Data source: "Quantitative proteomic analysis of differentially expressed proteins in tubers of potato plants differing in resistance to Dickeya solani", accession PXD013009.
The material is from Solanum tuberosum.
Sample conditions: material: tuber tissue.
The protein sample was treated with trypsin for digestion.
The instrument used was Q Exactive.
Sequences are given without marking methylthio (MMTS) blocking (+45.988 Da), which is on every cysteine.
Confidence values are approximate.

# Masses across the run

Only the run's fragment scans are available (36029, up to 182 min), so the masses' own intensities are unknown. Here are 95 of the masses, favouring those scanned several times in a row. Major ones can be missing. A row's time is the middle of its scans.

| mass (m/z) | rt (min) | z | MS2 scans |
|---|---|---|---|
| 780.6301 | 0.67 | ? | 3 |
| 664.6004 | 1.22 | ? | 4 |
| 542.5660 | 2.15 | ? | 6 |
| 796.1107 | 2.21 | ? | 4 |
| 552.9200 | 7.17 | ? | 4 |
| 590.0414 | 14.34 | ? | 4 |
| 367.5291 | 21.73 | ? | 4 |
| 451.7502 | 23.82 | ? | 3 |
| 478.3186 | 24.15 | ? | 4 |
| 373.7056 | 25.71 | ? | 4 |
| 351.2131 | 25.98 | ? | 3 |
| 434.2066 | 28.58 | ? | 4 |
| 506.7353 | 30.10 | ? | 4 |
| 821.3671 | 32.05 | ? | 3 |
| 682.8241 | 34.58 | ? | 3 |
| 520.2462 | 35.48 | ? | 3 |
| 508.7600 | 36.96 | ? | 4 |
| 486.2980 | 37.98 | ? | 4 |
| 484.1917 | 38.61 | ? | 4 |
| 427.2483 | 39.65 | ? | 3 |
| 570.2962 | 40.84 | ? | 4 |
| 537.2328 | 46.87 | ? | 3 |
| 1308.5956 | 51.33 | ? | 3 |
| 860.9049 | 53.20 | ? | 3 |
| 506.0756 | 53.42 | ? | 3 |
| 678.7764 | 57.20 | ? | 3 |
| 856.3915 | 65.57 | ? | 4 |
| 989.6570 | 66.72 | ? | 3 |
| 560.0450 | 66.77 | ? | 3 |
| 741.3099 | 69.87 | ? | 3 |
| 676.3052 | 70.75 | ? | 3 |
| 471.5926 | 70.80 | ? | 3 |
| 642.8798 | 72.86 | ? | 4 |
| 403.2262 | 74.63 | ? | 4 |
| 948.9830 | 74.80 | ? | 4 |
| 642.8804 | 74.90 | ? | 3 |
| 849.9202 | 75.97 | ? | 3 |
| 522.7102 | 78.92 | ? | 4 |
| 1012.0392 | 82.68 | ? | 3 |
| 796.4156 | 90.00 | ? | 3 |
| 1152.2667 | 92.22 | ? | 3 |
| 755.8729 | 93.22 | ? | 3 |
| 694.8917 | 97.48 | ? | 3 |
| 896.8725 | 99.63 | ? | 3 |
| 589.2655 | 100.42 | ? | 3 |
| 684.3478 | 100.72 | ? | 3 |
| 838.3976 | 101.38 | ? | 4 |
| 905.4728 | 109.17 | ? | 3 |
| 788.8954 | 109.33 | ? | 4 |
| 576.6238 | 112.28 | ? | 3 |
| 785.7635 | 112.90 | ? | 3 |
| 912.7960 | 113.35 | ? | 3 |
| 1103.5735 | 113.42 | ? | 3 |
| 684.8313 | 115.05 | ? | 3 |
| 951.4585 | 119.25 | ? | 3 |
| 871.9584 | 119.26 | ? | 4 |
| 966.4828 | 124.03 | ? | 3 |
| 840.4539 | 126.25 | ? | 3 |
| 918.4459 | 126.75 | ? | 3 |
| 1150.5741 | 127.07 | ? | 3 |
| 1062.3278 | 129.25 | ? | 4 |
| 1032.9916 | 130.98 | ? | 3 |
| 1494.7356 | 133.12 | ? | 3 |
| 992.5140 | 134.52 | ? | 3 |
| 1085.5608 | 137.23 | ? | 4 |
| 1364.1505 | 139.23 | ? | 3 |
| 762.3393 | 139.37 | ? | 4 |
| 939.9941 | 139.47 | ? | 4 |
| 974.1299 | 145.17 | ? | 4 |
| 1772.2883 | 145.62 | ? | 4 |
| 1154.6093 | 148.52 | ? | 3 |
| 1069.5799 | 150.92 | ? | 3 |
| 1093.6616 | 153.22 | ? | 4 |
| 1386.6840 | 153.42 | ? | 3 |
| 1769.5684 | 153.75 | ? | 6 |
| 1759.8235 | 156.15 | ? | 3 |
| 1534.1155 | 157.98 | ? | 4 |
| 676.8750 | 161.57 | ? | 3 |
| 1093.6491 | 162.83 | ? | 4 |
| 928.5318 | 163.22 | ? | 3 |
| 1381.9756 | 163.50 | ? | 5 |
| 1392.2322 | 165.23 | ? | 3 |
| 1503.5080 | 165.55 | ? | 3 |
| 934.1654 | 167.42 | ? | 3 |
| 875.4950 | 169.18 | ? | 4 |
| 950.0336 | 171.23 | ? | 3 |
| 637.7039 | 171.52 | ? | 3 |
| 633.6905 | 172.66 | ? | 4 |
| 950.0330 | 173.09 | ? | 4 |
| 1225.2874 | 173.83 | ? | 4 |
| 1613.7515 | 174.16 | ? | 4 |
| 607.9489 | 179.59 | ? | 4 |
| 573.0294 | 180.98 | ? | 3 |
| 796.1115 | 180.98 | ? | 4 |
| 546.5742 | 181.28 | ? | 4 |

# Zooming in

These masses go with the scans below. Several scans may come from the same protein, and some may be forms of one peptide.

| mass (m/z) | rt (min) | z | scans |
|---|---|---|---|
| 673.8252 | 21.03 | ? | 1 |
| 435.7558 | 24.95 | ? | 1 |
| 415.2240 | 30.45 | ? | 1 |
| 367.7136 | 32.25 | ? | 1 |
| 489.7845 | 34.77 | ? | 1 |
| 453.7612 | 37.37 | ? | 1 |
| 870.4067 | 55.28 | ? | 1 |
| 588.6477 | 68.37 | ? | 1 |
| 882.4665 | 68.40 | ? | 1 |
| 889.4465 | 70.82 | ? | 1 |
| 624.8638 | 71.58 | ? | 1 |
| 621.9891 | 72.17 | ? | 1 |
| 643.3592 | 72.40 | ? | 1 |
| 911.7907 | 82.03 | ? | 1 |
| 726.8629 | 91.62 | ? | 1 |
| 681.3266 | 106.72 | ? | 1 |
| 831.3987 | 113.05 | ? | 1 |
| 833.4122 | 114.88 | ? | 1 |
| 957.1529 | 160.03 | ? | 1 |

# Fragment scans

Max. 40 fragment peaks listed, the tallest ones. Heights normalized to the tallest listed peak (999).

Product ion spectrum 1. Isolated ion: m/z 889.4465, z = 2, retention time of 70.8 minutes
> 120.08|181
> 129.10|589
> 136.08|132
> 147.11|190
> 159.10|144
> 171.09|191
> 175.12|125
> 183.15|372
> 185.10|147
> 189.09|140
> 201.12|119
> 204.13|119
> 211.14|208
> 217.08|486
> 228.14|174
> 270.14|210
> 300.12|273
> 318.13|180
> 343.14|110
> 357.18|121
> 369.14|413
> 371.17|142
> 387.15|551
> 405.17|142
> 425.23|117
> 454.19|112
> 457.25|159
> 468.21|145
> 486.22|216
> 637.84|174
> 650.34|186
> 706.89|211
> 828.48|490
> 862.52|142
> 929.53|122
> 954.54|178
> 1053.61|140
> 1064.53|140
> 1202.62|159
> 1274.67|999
Best candidate: TDTSVPIEETMGELKK - fairly confident, 90%
Protein: Aldo/keto reductase (LOC102596401, M1A7Q3)
Explained peaks: 1064.53 (y9) | 1274.67 (y11) | 637.84 (y11^2) | 217.08 (b2) | 318.13 (b3) | 129.10 (y1-18) | 300.12 (b3-18) | 387.15 (b4-18) | 486.22 (b5-18) | 189.09 (a2)

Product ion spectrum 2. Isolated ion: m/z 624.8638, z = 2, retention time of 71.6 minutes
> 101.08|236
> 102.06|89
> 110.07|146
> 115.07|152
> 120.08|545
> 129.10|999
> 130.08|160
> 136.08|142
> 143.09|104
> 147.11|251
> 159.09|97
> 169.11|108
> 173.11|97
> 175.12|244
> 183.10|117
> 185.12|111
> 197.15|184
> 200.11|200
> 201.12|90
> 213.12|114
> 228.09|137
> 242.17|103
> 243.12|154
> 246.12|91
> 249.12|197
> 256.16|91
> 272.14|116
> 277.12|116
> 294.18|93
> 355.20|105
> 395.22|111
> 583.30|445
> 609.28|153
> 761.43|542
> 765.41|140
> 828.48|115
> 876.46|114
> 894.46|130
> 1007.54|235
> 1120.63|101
Best candidate: KLLEGALETFK - confident, 99%
Protein: 6,7-dimethyl-8-ribityllumazine synthase (KY290_012052, A0ABQ7W4K6)
Explained peaks: 147.11 (y1) | 294.18 (y2) | 395.22 (y3) | 765.41 (y7) | 894.46 (y8) | 1007.54 (y9) | 1120.63 (y10) | 129.10 (y1-18) | 876.46 (y8-18) | 120.08 (imm. F)

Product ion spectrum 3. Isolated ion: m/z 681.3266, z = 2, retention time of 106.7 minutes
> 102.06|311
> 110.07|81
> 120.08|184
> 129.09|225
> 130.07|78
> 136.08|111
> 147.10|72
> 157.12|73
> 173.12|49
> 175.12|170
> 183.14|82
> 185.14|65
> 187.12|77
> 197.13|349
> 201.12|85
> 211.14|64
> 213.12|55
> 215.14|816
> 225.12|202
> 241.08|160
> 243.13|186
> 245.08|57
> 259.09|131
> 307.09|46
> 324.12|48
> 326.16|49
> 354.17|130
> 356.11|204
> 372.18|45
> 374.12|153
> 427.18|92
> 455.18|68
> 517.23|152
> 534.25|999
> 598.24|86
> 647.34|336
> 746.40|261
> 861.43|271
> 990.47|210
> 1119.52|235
Best candidate: EIEEDVIPLCR - confident, 99%
Protein: Aldo/keto reductase (LOC102596401, M1A7Q3)
Explained peaks: 175.12 (y1) | 534.25 (y4) | 647.34 (y5) | 746.40 (y6) | 861.43 (y7) | 990.47 (y8) | 1119.52 (y9) | 243.13 (b2) | 372.18 (b3) | 307.09 (y2-17) | 517.23 (y4-17) | 225.12 (b2-18) | 354.17 (b3-18) | 598.24 (b5-18) | 102.06 (a1) | 215.14 (a2) | 241.08 (internal-EE-18) | 259.09 (internal-EE) | 356.11 (internal-EED-18) | 374.12 (internal-EED)

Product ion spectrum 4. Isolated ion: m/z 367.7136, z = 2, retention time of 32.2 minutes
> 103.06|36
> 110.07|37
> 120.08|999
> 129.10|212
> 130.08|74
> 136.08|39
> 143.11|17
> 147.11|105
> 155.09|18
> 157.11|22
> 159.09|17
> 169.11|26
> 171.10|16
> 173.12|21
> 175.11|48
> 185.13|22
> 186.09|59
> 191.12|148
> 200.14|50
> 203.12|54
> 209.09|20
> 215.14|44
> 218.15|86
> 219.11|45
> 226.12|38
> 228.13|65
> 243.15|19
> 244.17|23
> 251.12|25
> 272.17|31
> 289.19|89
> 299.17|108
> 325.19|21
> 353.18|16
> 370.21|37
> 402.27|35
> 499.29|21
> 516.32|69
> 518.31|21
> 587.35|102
Best candidate: FANLAAK - confident, 99%
Protein: Aldo/keto reductase (LOC102596401, M1A7Q3)
Explained peaks: 147.11 (y1) | 218.15 (y2) | 289.19 (y3) | 402.27 (y4) | 516.32 (y5) | 587.35 (y6) | 219.11 (b2) | 129.10 (y1-18) | 200.14 (y2-18) | 499.29 (y5-17) | 191.12 (a2) | 185.13 (internal-LA) | 228.13 (internal-NL) | 299.17 (internal-ANL) | 370.21 (internal-ANLA) | 120.08 (imm. F)

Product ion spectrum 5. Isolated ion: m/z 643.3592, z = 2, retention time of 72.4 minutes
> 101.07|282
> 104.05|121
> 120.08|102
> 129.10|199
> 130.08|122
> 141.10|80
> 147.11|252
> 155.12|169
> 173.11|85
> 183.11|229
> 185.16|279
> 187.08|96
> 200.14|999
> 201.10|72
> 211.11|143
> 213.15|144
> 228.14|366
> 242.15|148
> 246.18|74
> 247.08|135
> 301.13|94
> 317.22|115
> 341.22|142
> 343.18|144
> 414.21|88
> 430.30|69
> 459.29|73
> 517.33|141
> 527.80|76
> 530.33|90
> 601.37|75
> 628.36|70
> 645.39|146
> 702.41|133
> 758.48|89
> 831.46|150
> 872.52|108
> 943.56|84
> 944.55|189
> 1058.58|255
Best candidate: NLDANIQSLAVK - confident, 99%
Protein: Aldo/keto reductase (LOC102596401, M1A7Q3)
Explained peaks: 147.11 (y1) | 246.18 (y2) | 317.22 (y3) | 430.30 (y4) | 517.33 (y5) | 645.39 (y6) | 758.48 (y7) | 872.52 (y8) | 943.56 (y9) | 1058.58 (y10) | 228.14 (b2) | 130.08 (y1-17) | 628.36 (y6-17) | 211.11 (b2-17) | 200.14 (a2) | 242.15 (internal-IQ)
Likely also present: VLQLETAAGAAIK (2+, m/z 642.88): 341.22 (b3) | 459.29 (y5) | 530.33 (y6) | 601.37 (y7) | 702.41 (y8) | 831.46 (y9) | 944.55 (y10)

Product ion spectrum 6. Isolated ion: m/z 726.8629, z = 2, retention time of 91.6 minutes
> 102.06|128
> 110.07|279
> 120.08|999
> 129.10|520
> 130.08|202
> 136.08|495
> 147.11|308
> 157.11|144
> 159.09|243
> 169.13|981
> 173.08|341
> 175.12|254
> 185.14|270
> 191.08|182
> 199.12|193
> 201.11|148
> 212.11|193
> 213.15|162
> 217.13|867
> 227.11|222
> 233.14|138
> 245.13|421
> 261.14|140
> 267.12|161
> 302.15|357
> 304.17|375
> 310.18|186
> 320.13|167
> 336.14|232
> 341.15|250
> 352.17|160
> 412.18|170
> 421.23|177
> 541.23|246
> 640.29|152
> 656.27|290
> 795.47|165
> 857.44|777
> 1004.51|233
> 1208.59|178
Best candidate: LMGFFPNEAEVAK - fairly confident, 90%
Protein: NADH-ubiquinone oxidoreductase 21kDa subunit N-terminal domain-containing protein (KY290_003398, A0ABQ7WTC5)
Explained peaks: 147.11 (y1) | 857.44 (y8) | 1004.51 (y9) | 1208.59 (y11) | 245.13 (b2) | 302.15 (b3) | 217.13 (a2) | 336.14 (internal-MGF) | 352.17 (internal-GFF) | 412.18 (internal-PNEA) | 541.23 (internal-PNEAE) | 640.29 (internal-PNEAEV) | 102.06 (imm. E) | 120.08 (imm. F)

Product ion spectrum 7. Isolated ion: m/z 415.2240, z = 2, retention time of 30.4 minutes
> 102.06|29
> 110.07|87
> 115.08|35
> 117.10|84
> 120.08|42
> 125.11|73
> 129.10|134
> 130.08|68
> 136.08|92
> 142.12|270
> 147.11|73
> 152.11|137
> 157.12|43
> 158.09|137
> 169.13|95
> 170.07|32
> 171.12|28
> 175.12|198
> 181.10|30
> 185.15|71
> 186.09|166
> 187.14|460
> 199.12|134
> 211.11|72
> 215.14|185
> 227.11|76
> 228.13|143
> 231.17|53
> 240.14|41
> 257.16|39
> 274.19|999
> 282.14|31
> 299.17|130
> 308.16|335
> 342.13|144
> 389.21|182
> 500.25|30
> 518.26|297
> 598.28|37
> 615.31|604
Best candidate: LTPEDVR - confident, 99%
Protein: Aldo/keto reductase (LOC102596401, M1A7Q3)
Explained peaks: 175.12 (y1) | 274.19 (y2) | 389.21 (y3) | 518.26 (y4) | 615.31 (y5) | 308.16 (y5^2) | 215.14 (b2) | 158.09 (y1-17) | 257.16 (y2-17) | 500.25 (y4-18) | 598.28 (y5-17) | 187.14 (a2) | 342.13 (internal-PED) | 102.06 (imm. E)

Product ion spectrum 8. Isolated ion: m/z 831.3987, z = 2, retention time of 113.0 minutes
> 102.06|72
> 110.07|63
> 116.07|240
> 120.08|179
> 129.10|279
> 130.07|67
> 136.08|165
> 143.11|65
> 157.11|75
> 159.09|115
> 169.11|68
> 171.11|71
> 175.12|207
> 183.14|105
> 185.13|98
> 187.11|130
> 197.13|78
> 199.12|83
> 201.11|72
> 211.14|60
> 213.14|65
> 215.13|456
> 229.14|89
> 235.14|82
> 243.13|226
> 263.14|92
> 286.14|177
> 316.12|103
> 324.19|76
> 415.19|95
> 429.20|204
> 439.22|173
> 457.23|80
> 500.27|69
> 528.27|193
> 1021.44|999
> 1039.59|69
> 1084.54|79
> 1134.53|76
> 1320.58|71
Best candidate: EIVDAIPISEVCGDR - fairly confident, 90%
Protein: Aldo/keto reductase (LOC102596401, M1A7Q3)
Explained peaks: 175.12 (y1) | 1021.44 (y9) | 1134.53 (y10) | 243.13 (b2) | 457.23 (b4) | 528.27 (b5) | 324.19 (b3-18) | 439.22 (b4-18) | 102.06 (a1) | 500.27 (a5) | 286.14 (internal-VDA)

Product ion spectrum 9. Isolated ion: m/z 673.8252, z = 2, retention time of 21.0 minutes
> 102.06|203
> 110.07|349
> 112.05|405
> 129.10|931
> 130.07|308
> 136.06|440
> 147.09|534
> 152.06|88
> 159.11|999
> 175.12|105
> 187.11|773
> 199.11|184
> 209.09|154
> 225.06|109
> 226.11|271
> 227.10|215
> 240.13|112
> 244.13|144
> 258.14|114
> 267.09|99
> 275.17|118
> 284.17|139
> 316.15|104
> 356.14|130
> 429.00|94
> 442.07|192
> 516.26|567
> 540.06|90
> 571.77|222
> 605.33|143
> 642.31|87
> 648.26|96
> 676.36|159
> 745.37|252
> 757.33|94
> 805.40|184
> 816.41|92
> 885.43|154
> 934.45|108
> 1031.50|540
Best candidate: SVEPEEASKDKQ - confident, 99%
Protein: 14-3-3 protein Lil 1433-3 (LOC102600581, M1CR90)
Explained peaks: 605.33 (y5) | 676.36 (y6) | 805.40 (y7) | 934.45 (y8) | 1031.50 (y9) | 516.26 (y9^2) | 187.11 (b2) | 316.15 (b3) | 571.77 (y10-18^2) | 159.11 (a2) | 356.14 (internal-EPE) | 642.31 (internal-PEEASK) | 102.06 (imm. E)

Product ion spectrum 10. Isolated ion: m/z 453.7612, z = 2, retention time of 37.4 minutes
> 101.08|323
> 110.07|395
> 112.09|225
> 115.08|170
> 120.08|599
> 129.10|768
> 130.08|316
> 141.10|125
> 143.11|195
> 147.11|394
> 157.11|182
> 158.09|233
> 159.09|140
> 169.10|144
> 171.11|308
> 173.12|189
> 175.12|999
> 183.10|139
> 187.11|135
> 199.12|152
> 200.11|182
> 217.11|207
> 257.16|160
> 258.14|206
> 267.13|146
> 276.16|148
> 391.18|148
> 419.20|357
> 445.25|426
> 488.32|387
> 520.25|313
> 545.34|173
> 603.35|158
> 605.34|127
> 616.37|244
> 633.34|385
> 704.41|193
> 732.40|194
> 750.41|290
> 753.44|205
Best candidate: RFDTIVR - confident, 99%
Protein: PX domain-containing protein (KY290_035769, A0ABQ7TR01)
Explained peaks: 175.12 (y1) | 488.32 (y4) | 603.35 (y5) | 750.41 (y6) | 419.20 (b3) | 520.25 (b4) | 633.34 (b5) | 732.40 (b6) | 157.11 (y1-18) | 158.09 (y1-17) | 257.16 (y2-17) | 605.34 (a5) | 704.41 (a6) | 445.25 (prec-17^2) | 112.09 (imm. R-17) | 120.08 (imm. F)

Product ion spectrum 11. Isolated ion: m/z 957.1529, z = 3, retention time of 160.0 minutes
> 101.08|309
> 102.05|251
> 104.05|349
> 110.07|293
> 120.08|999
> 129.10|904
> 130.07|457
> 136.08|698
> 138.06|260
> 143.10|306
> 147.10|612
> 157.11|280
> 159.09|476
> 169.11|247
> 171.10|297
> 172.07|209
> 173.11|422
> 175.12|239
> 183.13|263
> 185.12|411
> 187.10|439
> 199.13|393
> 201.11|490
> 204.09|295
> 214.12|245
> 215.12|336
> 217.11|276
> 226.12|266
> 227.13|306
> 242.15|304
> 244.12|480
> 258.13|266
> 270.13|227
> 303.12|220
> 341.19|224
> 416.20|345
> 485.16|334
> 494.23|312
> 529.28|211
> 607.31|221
Best candidate: HLGNILSLLAESVEGDGEESLVLSMEK - tentative, 50%
Protein: TBCC domain-containing protein 1 (KY290_006733, A0ABQ7WHR7), if the peptide is right
Explained peaks: 494.23 (y4) | 607.31 (y5) | 102.05 (imm. E) | 104.05 (imm. M) | 110.07 (imm. H)

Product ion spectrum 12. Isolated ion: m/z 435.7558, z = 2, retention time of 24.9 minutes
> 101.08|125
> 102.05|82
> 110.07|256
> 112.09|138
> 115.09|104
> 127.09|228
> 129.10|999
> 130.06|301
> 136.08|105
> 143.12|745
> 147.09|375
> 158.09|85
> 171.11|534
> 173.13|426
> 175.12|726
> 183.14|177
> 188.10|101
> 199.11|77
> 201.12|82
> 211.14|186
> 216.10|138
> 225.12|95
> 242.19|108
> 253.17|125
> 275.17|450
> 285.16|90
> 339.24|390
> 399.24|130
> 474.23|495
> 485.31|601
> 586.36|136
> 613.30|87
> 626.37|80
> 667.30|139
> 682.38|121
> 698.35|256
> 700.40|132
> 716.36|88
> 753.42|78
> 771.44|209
Best candidate: VANTPLKQ - confident, 99%
Protein: Aldo/keto reductase (LOC102596401, M1A7Q3)
Explained peaks: 275.17 (y2) | 485.31 (y4) | 586.36 (y5) | 700.40 (y6) | 771.44 (y7) | 285.16 (b3) | 682.38 (y6-18) | 143.12 (a2) | 339.24 (internal-PLK)

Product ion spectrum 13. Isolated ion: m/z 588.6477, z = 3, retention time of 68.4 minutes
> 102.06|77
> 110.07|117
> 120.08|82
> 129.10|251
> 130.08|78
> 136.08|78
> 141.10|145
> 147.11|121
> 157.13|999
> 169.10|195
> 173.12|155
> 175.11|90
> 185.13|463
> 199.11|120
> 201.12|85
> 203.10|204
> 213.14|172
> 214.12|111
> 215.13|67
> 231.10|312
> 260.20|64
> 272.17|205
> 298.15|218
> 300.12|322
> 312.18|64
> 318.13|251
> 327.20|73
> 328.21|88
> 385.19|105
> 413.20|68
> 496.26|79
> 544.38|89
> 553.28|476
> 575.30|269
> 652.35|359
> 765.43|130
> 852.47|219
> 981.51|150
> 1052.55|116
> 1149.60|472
Best candidate: AITESLPAESLVGSHPR - confident, 99%
Protein: Aldo/keto reductase (LOC102596401, M1A7Q3)
Explained peaks: 272.17 (y2) | 496.26 (y4) | 553.28 (y5) | 652.35 (y6) | 765.43 (y7) | 852.47 (y8) | 981.51 (y9) | 1052.55 (y10) | 1149.60 (y11) | 575.30 (y11^2) | 157.13 (a2) | 203.10 (internal-TE-28) | 231.10 (internal-TE) | 318.13 (internal-TES) | 110.07 (imm. H)

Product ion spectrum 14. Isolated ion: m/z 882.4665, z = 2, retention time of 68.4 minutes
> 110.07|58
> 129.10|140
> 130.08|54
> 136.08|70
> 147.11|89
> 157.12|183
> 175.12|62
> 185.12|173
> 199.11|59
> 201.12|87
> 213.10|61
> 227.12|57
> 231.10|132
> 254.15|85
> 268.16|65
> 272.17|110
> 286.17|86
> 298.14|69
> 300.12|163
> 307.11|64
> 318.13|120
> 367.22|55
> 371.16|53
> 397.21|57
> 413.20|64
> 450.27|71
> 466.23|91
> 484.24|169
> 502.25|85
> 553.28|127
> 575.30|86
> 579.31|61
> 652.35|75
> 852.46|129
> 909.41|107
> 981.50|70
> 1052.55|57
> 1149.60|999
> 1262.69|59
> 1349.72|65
The same neutral mass as scan 13, in a different charge state and at about the same time. The peaks in common include scan 13's y2, y5, y6, y8, y9, y10, y11 and y11^2.
Best candidate: AITESLPAESLVGSHPR - confident, 99%
Protein: Aldo/keto reductase (LOC102596401, M1A7Q3)
Explained peaks: 175.12 (y1) | 272.17 (y2) | 553.28 (y5) | 652.35 (y6) | 852.46 (y8) | 981.50 (y9) | 1052.55 (y10) | 1149.60 (y11) | 575.30 (y11^2) | 1262.69 (y12) | 1349.72 (y13) | 286.17 (b3) | 502.25 (b5) | 268.16 (b3-18) | 397.21 (b4-18) | 484.24 (b5-18) | 300.12 (internal-TES-18) | 318.13 (internal-TES) | 110.07 (imm. H)

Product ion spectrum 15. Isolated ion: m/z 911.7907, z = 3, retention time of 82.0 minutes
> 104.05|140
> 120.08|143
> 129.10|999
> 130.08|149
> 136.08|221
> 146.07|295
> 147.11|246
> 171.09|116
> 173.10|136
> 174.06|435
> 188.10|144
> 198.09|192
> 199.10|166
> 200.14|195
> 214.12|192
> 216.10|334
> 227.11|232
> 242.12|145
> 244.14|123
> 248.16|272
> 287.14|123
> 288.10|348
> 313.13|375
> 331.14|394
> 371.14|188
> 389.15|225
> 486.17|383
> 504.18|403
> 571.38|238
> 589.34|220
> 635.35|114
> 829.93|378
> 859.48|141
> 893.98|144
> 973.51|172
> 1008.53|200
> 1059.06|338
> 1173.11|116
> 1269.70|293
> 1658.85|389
Best candidate: (ac)-MNTDITASAKPEYPVVDRNPPFTK - confident, 99%
Protein: NADH-ubiquinone oxidoreductase 21kDa subunit N-terminal domain-containing protein (KY290_003398, A0ABQ7WTC5)
Explained peaks: 147.11 (y1) | 248.16 (y2) | 589.34 (y5) | 859.48 (y7) | 1269.70 (y11) | 635.35 (y11^2) | 1658.85 (y14) | 829.93 (y14^2) | 893.98 (y15^2) | 1008.53 (y18^2) | 1059.06 (y19^2) | 1173.11 (y21^2) | 174.06 (b1) | 288.10 (b2) | 389.15 (b3) | 504.18 (b4) | 129.10 (y1-18) | 371.14 (b3-18) | 486.17 (b4-18) | 188.10 (internal-NT-28) | 198.09 (internal-NT-18) | 200.14 (internal-AK) | 216.10 (internal-NT) | 104.05 (imm. M) | 120.08 (imm. F) | 136.08 (imm. Y)

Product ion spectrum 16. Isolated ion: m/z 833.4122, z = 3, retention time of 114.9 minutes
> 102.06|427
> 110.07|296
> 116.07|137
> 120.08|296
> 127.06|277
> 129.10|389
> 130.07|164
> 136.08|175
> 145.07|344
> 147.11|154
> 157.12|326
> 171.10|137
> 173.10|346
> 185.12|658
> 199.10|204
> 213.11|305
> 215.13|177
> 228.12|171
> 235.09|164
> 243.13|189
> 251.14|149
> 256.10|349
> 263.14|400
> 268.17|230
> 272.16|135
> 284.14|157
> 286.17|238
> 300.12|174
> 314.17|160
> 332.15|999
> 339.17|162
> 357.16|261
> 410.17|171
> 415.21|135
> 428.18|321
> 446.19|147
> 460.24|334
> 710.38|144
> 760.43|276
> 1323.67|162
Best candidate: GSETALTAIEMASLFEHHLKPSE - fairly confident, 90%
Protein: 6,7-dimethyl-8-ribityllumazine synthase (KY290_012052, A0ABQ7W4K6)
Explained peaks: 235.09 (y2) | 332.15 (y3) | 460.24 (y4) | 710.38 (y6) | 1323.67 (y11) | 446.19 (b5) | 428.18 (b5-18) | 272.16 (internal-ASL) | 102.06 (imm. E) | 110.07 (imm. H) | 120.08 (imm. F)

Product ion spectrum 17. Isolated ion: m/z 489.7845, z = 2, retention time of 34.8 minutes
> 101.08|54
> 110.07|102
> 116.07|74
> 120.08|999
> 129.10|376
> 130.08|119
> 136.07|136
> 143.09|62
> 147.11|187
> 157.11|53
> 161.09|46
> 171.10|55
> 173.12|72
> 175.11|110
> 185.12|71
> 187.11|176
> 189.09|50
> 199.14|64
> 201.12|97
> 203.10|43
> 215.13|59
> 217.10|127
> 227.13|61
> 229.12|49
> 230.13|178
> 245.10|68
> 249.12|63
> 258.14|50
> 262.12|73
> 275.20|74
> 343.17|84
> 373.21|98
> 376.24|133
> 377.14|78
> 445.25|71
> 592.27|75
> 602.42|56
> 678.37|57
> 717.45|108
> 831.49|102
Best candidate: FNDLITKK - tentative, 60%
Protein: 6,7-dimethyl-8-ribityllumazine synthase (KY290_012052, A0ABQ7W4K6), if the peptide is right
Explained peaks: 275.20 (y2) | 602.42 (y5) | 717.45 (y6) | 831.49 (y7) | 262.12 (b2) | 377.14 (b3) | 129.10 (y1-18) | 120.08 (imm. F)

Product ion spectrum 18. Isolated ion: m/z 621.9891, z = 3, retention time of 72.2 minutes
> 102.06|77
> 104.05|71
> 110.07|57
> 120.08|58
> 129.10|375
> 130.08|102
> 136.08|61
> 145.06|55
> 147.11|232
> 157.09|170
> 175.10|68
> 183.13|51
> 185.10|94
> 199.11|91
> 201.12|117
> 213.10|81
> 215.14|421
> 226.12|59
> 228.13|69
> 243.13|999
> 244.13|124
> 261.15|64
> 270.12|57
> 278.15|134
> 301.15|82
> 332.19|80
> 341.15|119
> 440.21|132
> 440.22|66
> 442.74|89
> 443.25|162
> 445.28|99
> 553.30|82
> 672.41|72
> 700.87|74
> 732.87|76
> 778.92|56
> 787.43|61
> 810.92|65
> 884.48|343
Best candidate: SGVGVASM(ox)GVMRPELVMK - tentative, 50%; or SGVGVASMGVM(ox)RPELVMK - doubtful, 35%
Protein: V-type proton ATPase proteolipid subunit (KY290_015003, A0ABQ7UW27)
Explained peaks under the best match: 278.15 (y2) | 732.87 (y13^2) | 810.92 (y15^2) | 145.06 (b2) | 244.13 (b3) | 301.15 (b4) | 700.87 (y13-64^2) | 778.92 (y15-64^2) | 226.12 (b3-18) | 102.06 (imm. E) | 104.05 (imm. M)

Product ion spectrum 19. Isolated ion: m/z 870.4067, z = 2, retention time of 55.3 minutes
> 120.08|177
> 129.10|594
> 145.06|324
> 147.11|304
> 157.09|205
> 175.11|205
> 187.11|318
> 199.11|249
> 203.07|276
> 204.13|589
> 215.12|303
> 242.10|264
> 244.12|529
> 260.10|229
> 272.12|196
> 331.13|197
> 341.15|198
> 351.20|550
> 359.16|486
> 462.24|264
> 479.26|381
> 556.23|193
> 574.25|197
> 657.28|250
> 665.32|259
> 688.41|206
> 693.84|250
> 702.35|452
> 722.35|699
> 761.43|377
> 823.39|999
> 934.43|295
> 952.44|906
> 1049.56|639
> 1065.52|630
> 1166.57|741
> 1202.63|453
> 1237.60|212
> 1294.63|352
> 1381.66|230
Best candidate: SGVDSGATLETGGEQFGK - confident, 99%
Protein: Aldehyde dehydrogenase (NAD+) (LOC102588058, M0ZY90)
Explained peaks: 204.13 (y2) | 351.20 (y3) | 479.26 (y4) | 665.32 (y6) | 722.35 (y7) | 823.39 (y8) | 952.44 (y9) | 1065.52 (y10) | 1166.57 (y11) | 1237.60 (y12) | 1294.63 (y13) | 1381.66 (y14) | 359.16 (b4) | 574.25 (b7) | 187.11 (y2-17) | 462.24 (y4-17) | 934.43 (y9-18) | 556.23 (b7-18) | 657.28 (b8-18) | 272.12 (internal-GVD) | 120.08 (imm. F)

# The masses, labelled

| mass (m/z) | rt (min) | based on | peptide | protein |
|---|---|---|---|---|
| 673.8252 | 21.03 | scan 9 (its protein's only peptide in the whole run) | SVEPEEASKDKQ | 14-3-3 protein Lil 1433-3 (M1CR90) (rests on one peptide) |
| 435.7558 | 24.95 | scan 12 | VANTPLKQ | Aldo/keto reductase (M1A7Q3) |
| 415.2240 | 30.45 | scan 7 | LTPEDVR | Aldo/keto reductase (M1A7Q3) |
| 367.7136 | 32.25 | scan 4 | FANLAAK | Aldo/keto reductase (M1A7Q3) |
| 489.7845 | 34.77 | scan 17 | FNDLITKK (uncertain) | 6,7-dimethyl-8-ribityllumazine synthase (A0ABQ7W4K6), if the peptide is right |
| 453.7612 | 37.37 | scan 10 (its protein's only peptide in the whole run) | RFDTIVR | PX domain-containing protein (A0ABQ7TR01) (rests on one peptide) |
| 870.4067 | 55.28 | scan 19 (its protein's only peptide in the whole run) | SGVDSGATLETGGEQFGK | Aldehyde dehydrogenase (NAD+) (M0ZY90) (rests on one peptide) |
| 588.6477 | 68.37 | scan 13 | AITESLPAESLVGSHPR | Aldo/keto reductase (M1A7Q3) |
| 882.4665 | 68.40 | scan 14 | AITESLPAESLVGSHPR | Aldo/keto reductase (M1A7Q3) |
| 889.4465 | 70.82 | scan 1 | TDTSVPIEETMGELKK | Aldo/keto reductase (M1A7Q3) |
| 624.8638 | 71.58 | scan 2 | KLLEGALETFK | 6,7-dimethyl-8-ribityllumazine synthase (A0ABQ7W4K6) |
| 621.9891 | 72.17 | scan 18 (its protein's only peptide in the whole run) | SGVGVASM(ox)GVMRPELVMK (site uncertain) | V-type proton ATPase proteolipid subunit (A0ABQ7UW27) (rests on one peptide) |
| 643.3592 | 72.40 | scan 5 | NLDANIQSLAVK | Aldo/keto reductase (M1A7Q3) |
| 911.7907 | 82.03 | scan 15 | (ac)-MNTDITASAKPEYPVVDRNPPFTK | NADH-ubiquinone oxidoreductase 21kDa subunit N-terminal domain-containing protein (A0ABQ7WTC5) |
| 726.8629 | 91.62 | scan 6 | LMGFFPNEAEVAK | NADH-ubiquinone oxidoreductase 21kDa subunit N-terminal domain-containing protein (A0ABQ7WTC5) |
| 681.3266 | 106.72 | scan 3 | EIEEDVIPLCR | Aldo/keto reductase (M1A7Q3) |
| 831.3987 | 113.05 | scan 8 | EIVDAIPISEVCGDR | Aldo/keto reductase (M1A7Q3) |
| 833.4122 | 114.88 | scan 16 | GSETALTAIEMASLFEHHLKPSE | 6,7-dimethyl-8-ribityllumazine synthase (A0ABQ7W4K6) |
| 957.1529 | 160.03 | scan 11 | HLGNILSLLAESVEGDGEESLVLSMEK (uncertain) | TBCC domain-containing protein 1 (A0ABQ7WHR7), if the peptide is right |

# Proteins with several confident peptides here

- Scans 1, 3, 4, 5, 7, 8, 12, 13 and 14: 8 peptides of Aldo/keto reductase (LOC102596401, M1A7Q3). These scans cover residues 139-154, 196-206, 227-243, 259-265, 296-329 and 341-348 of its 348 residues.
- Scans 2 and 16: 2 peptides of 6,7-dimethyl-8-ribityllumazine synthase (KY290_012052, A0ABQ7W4K6). These scans cover residues 103-113 and 210-232 of its 232 residues. Scan 17 may belong here too.
- Scans 6 and 15: 2 peptides of NADH-ubiquinone oxidoreductase 21kDa subunit N-terminal domain-containing protein (KY290_003398, A0ABQ7WTC5). These scans cover residues 1-24 and 85-97 of its 131 residues.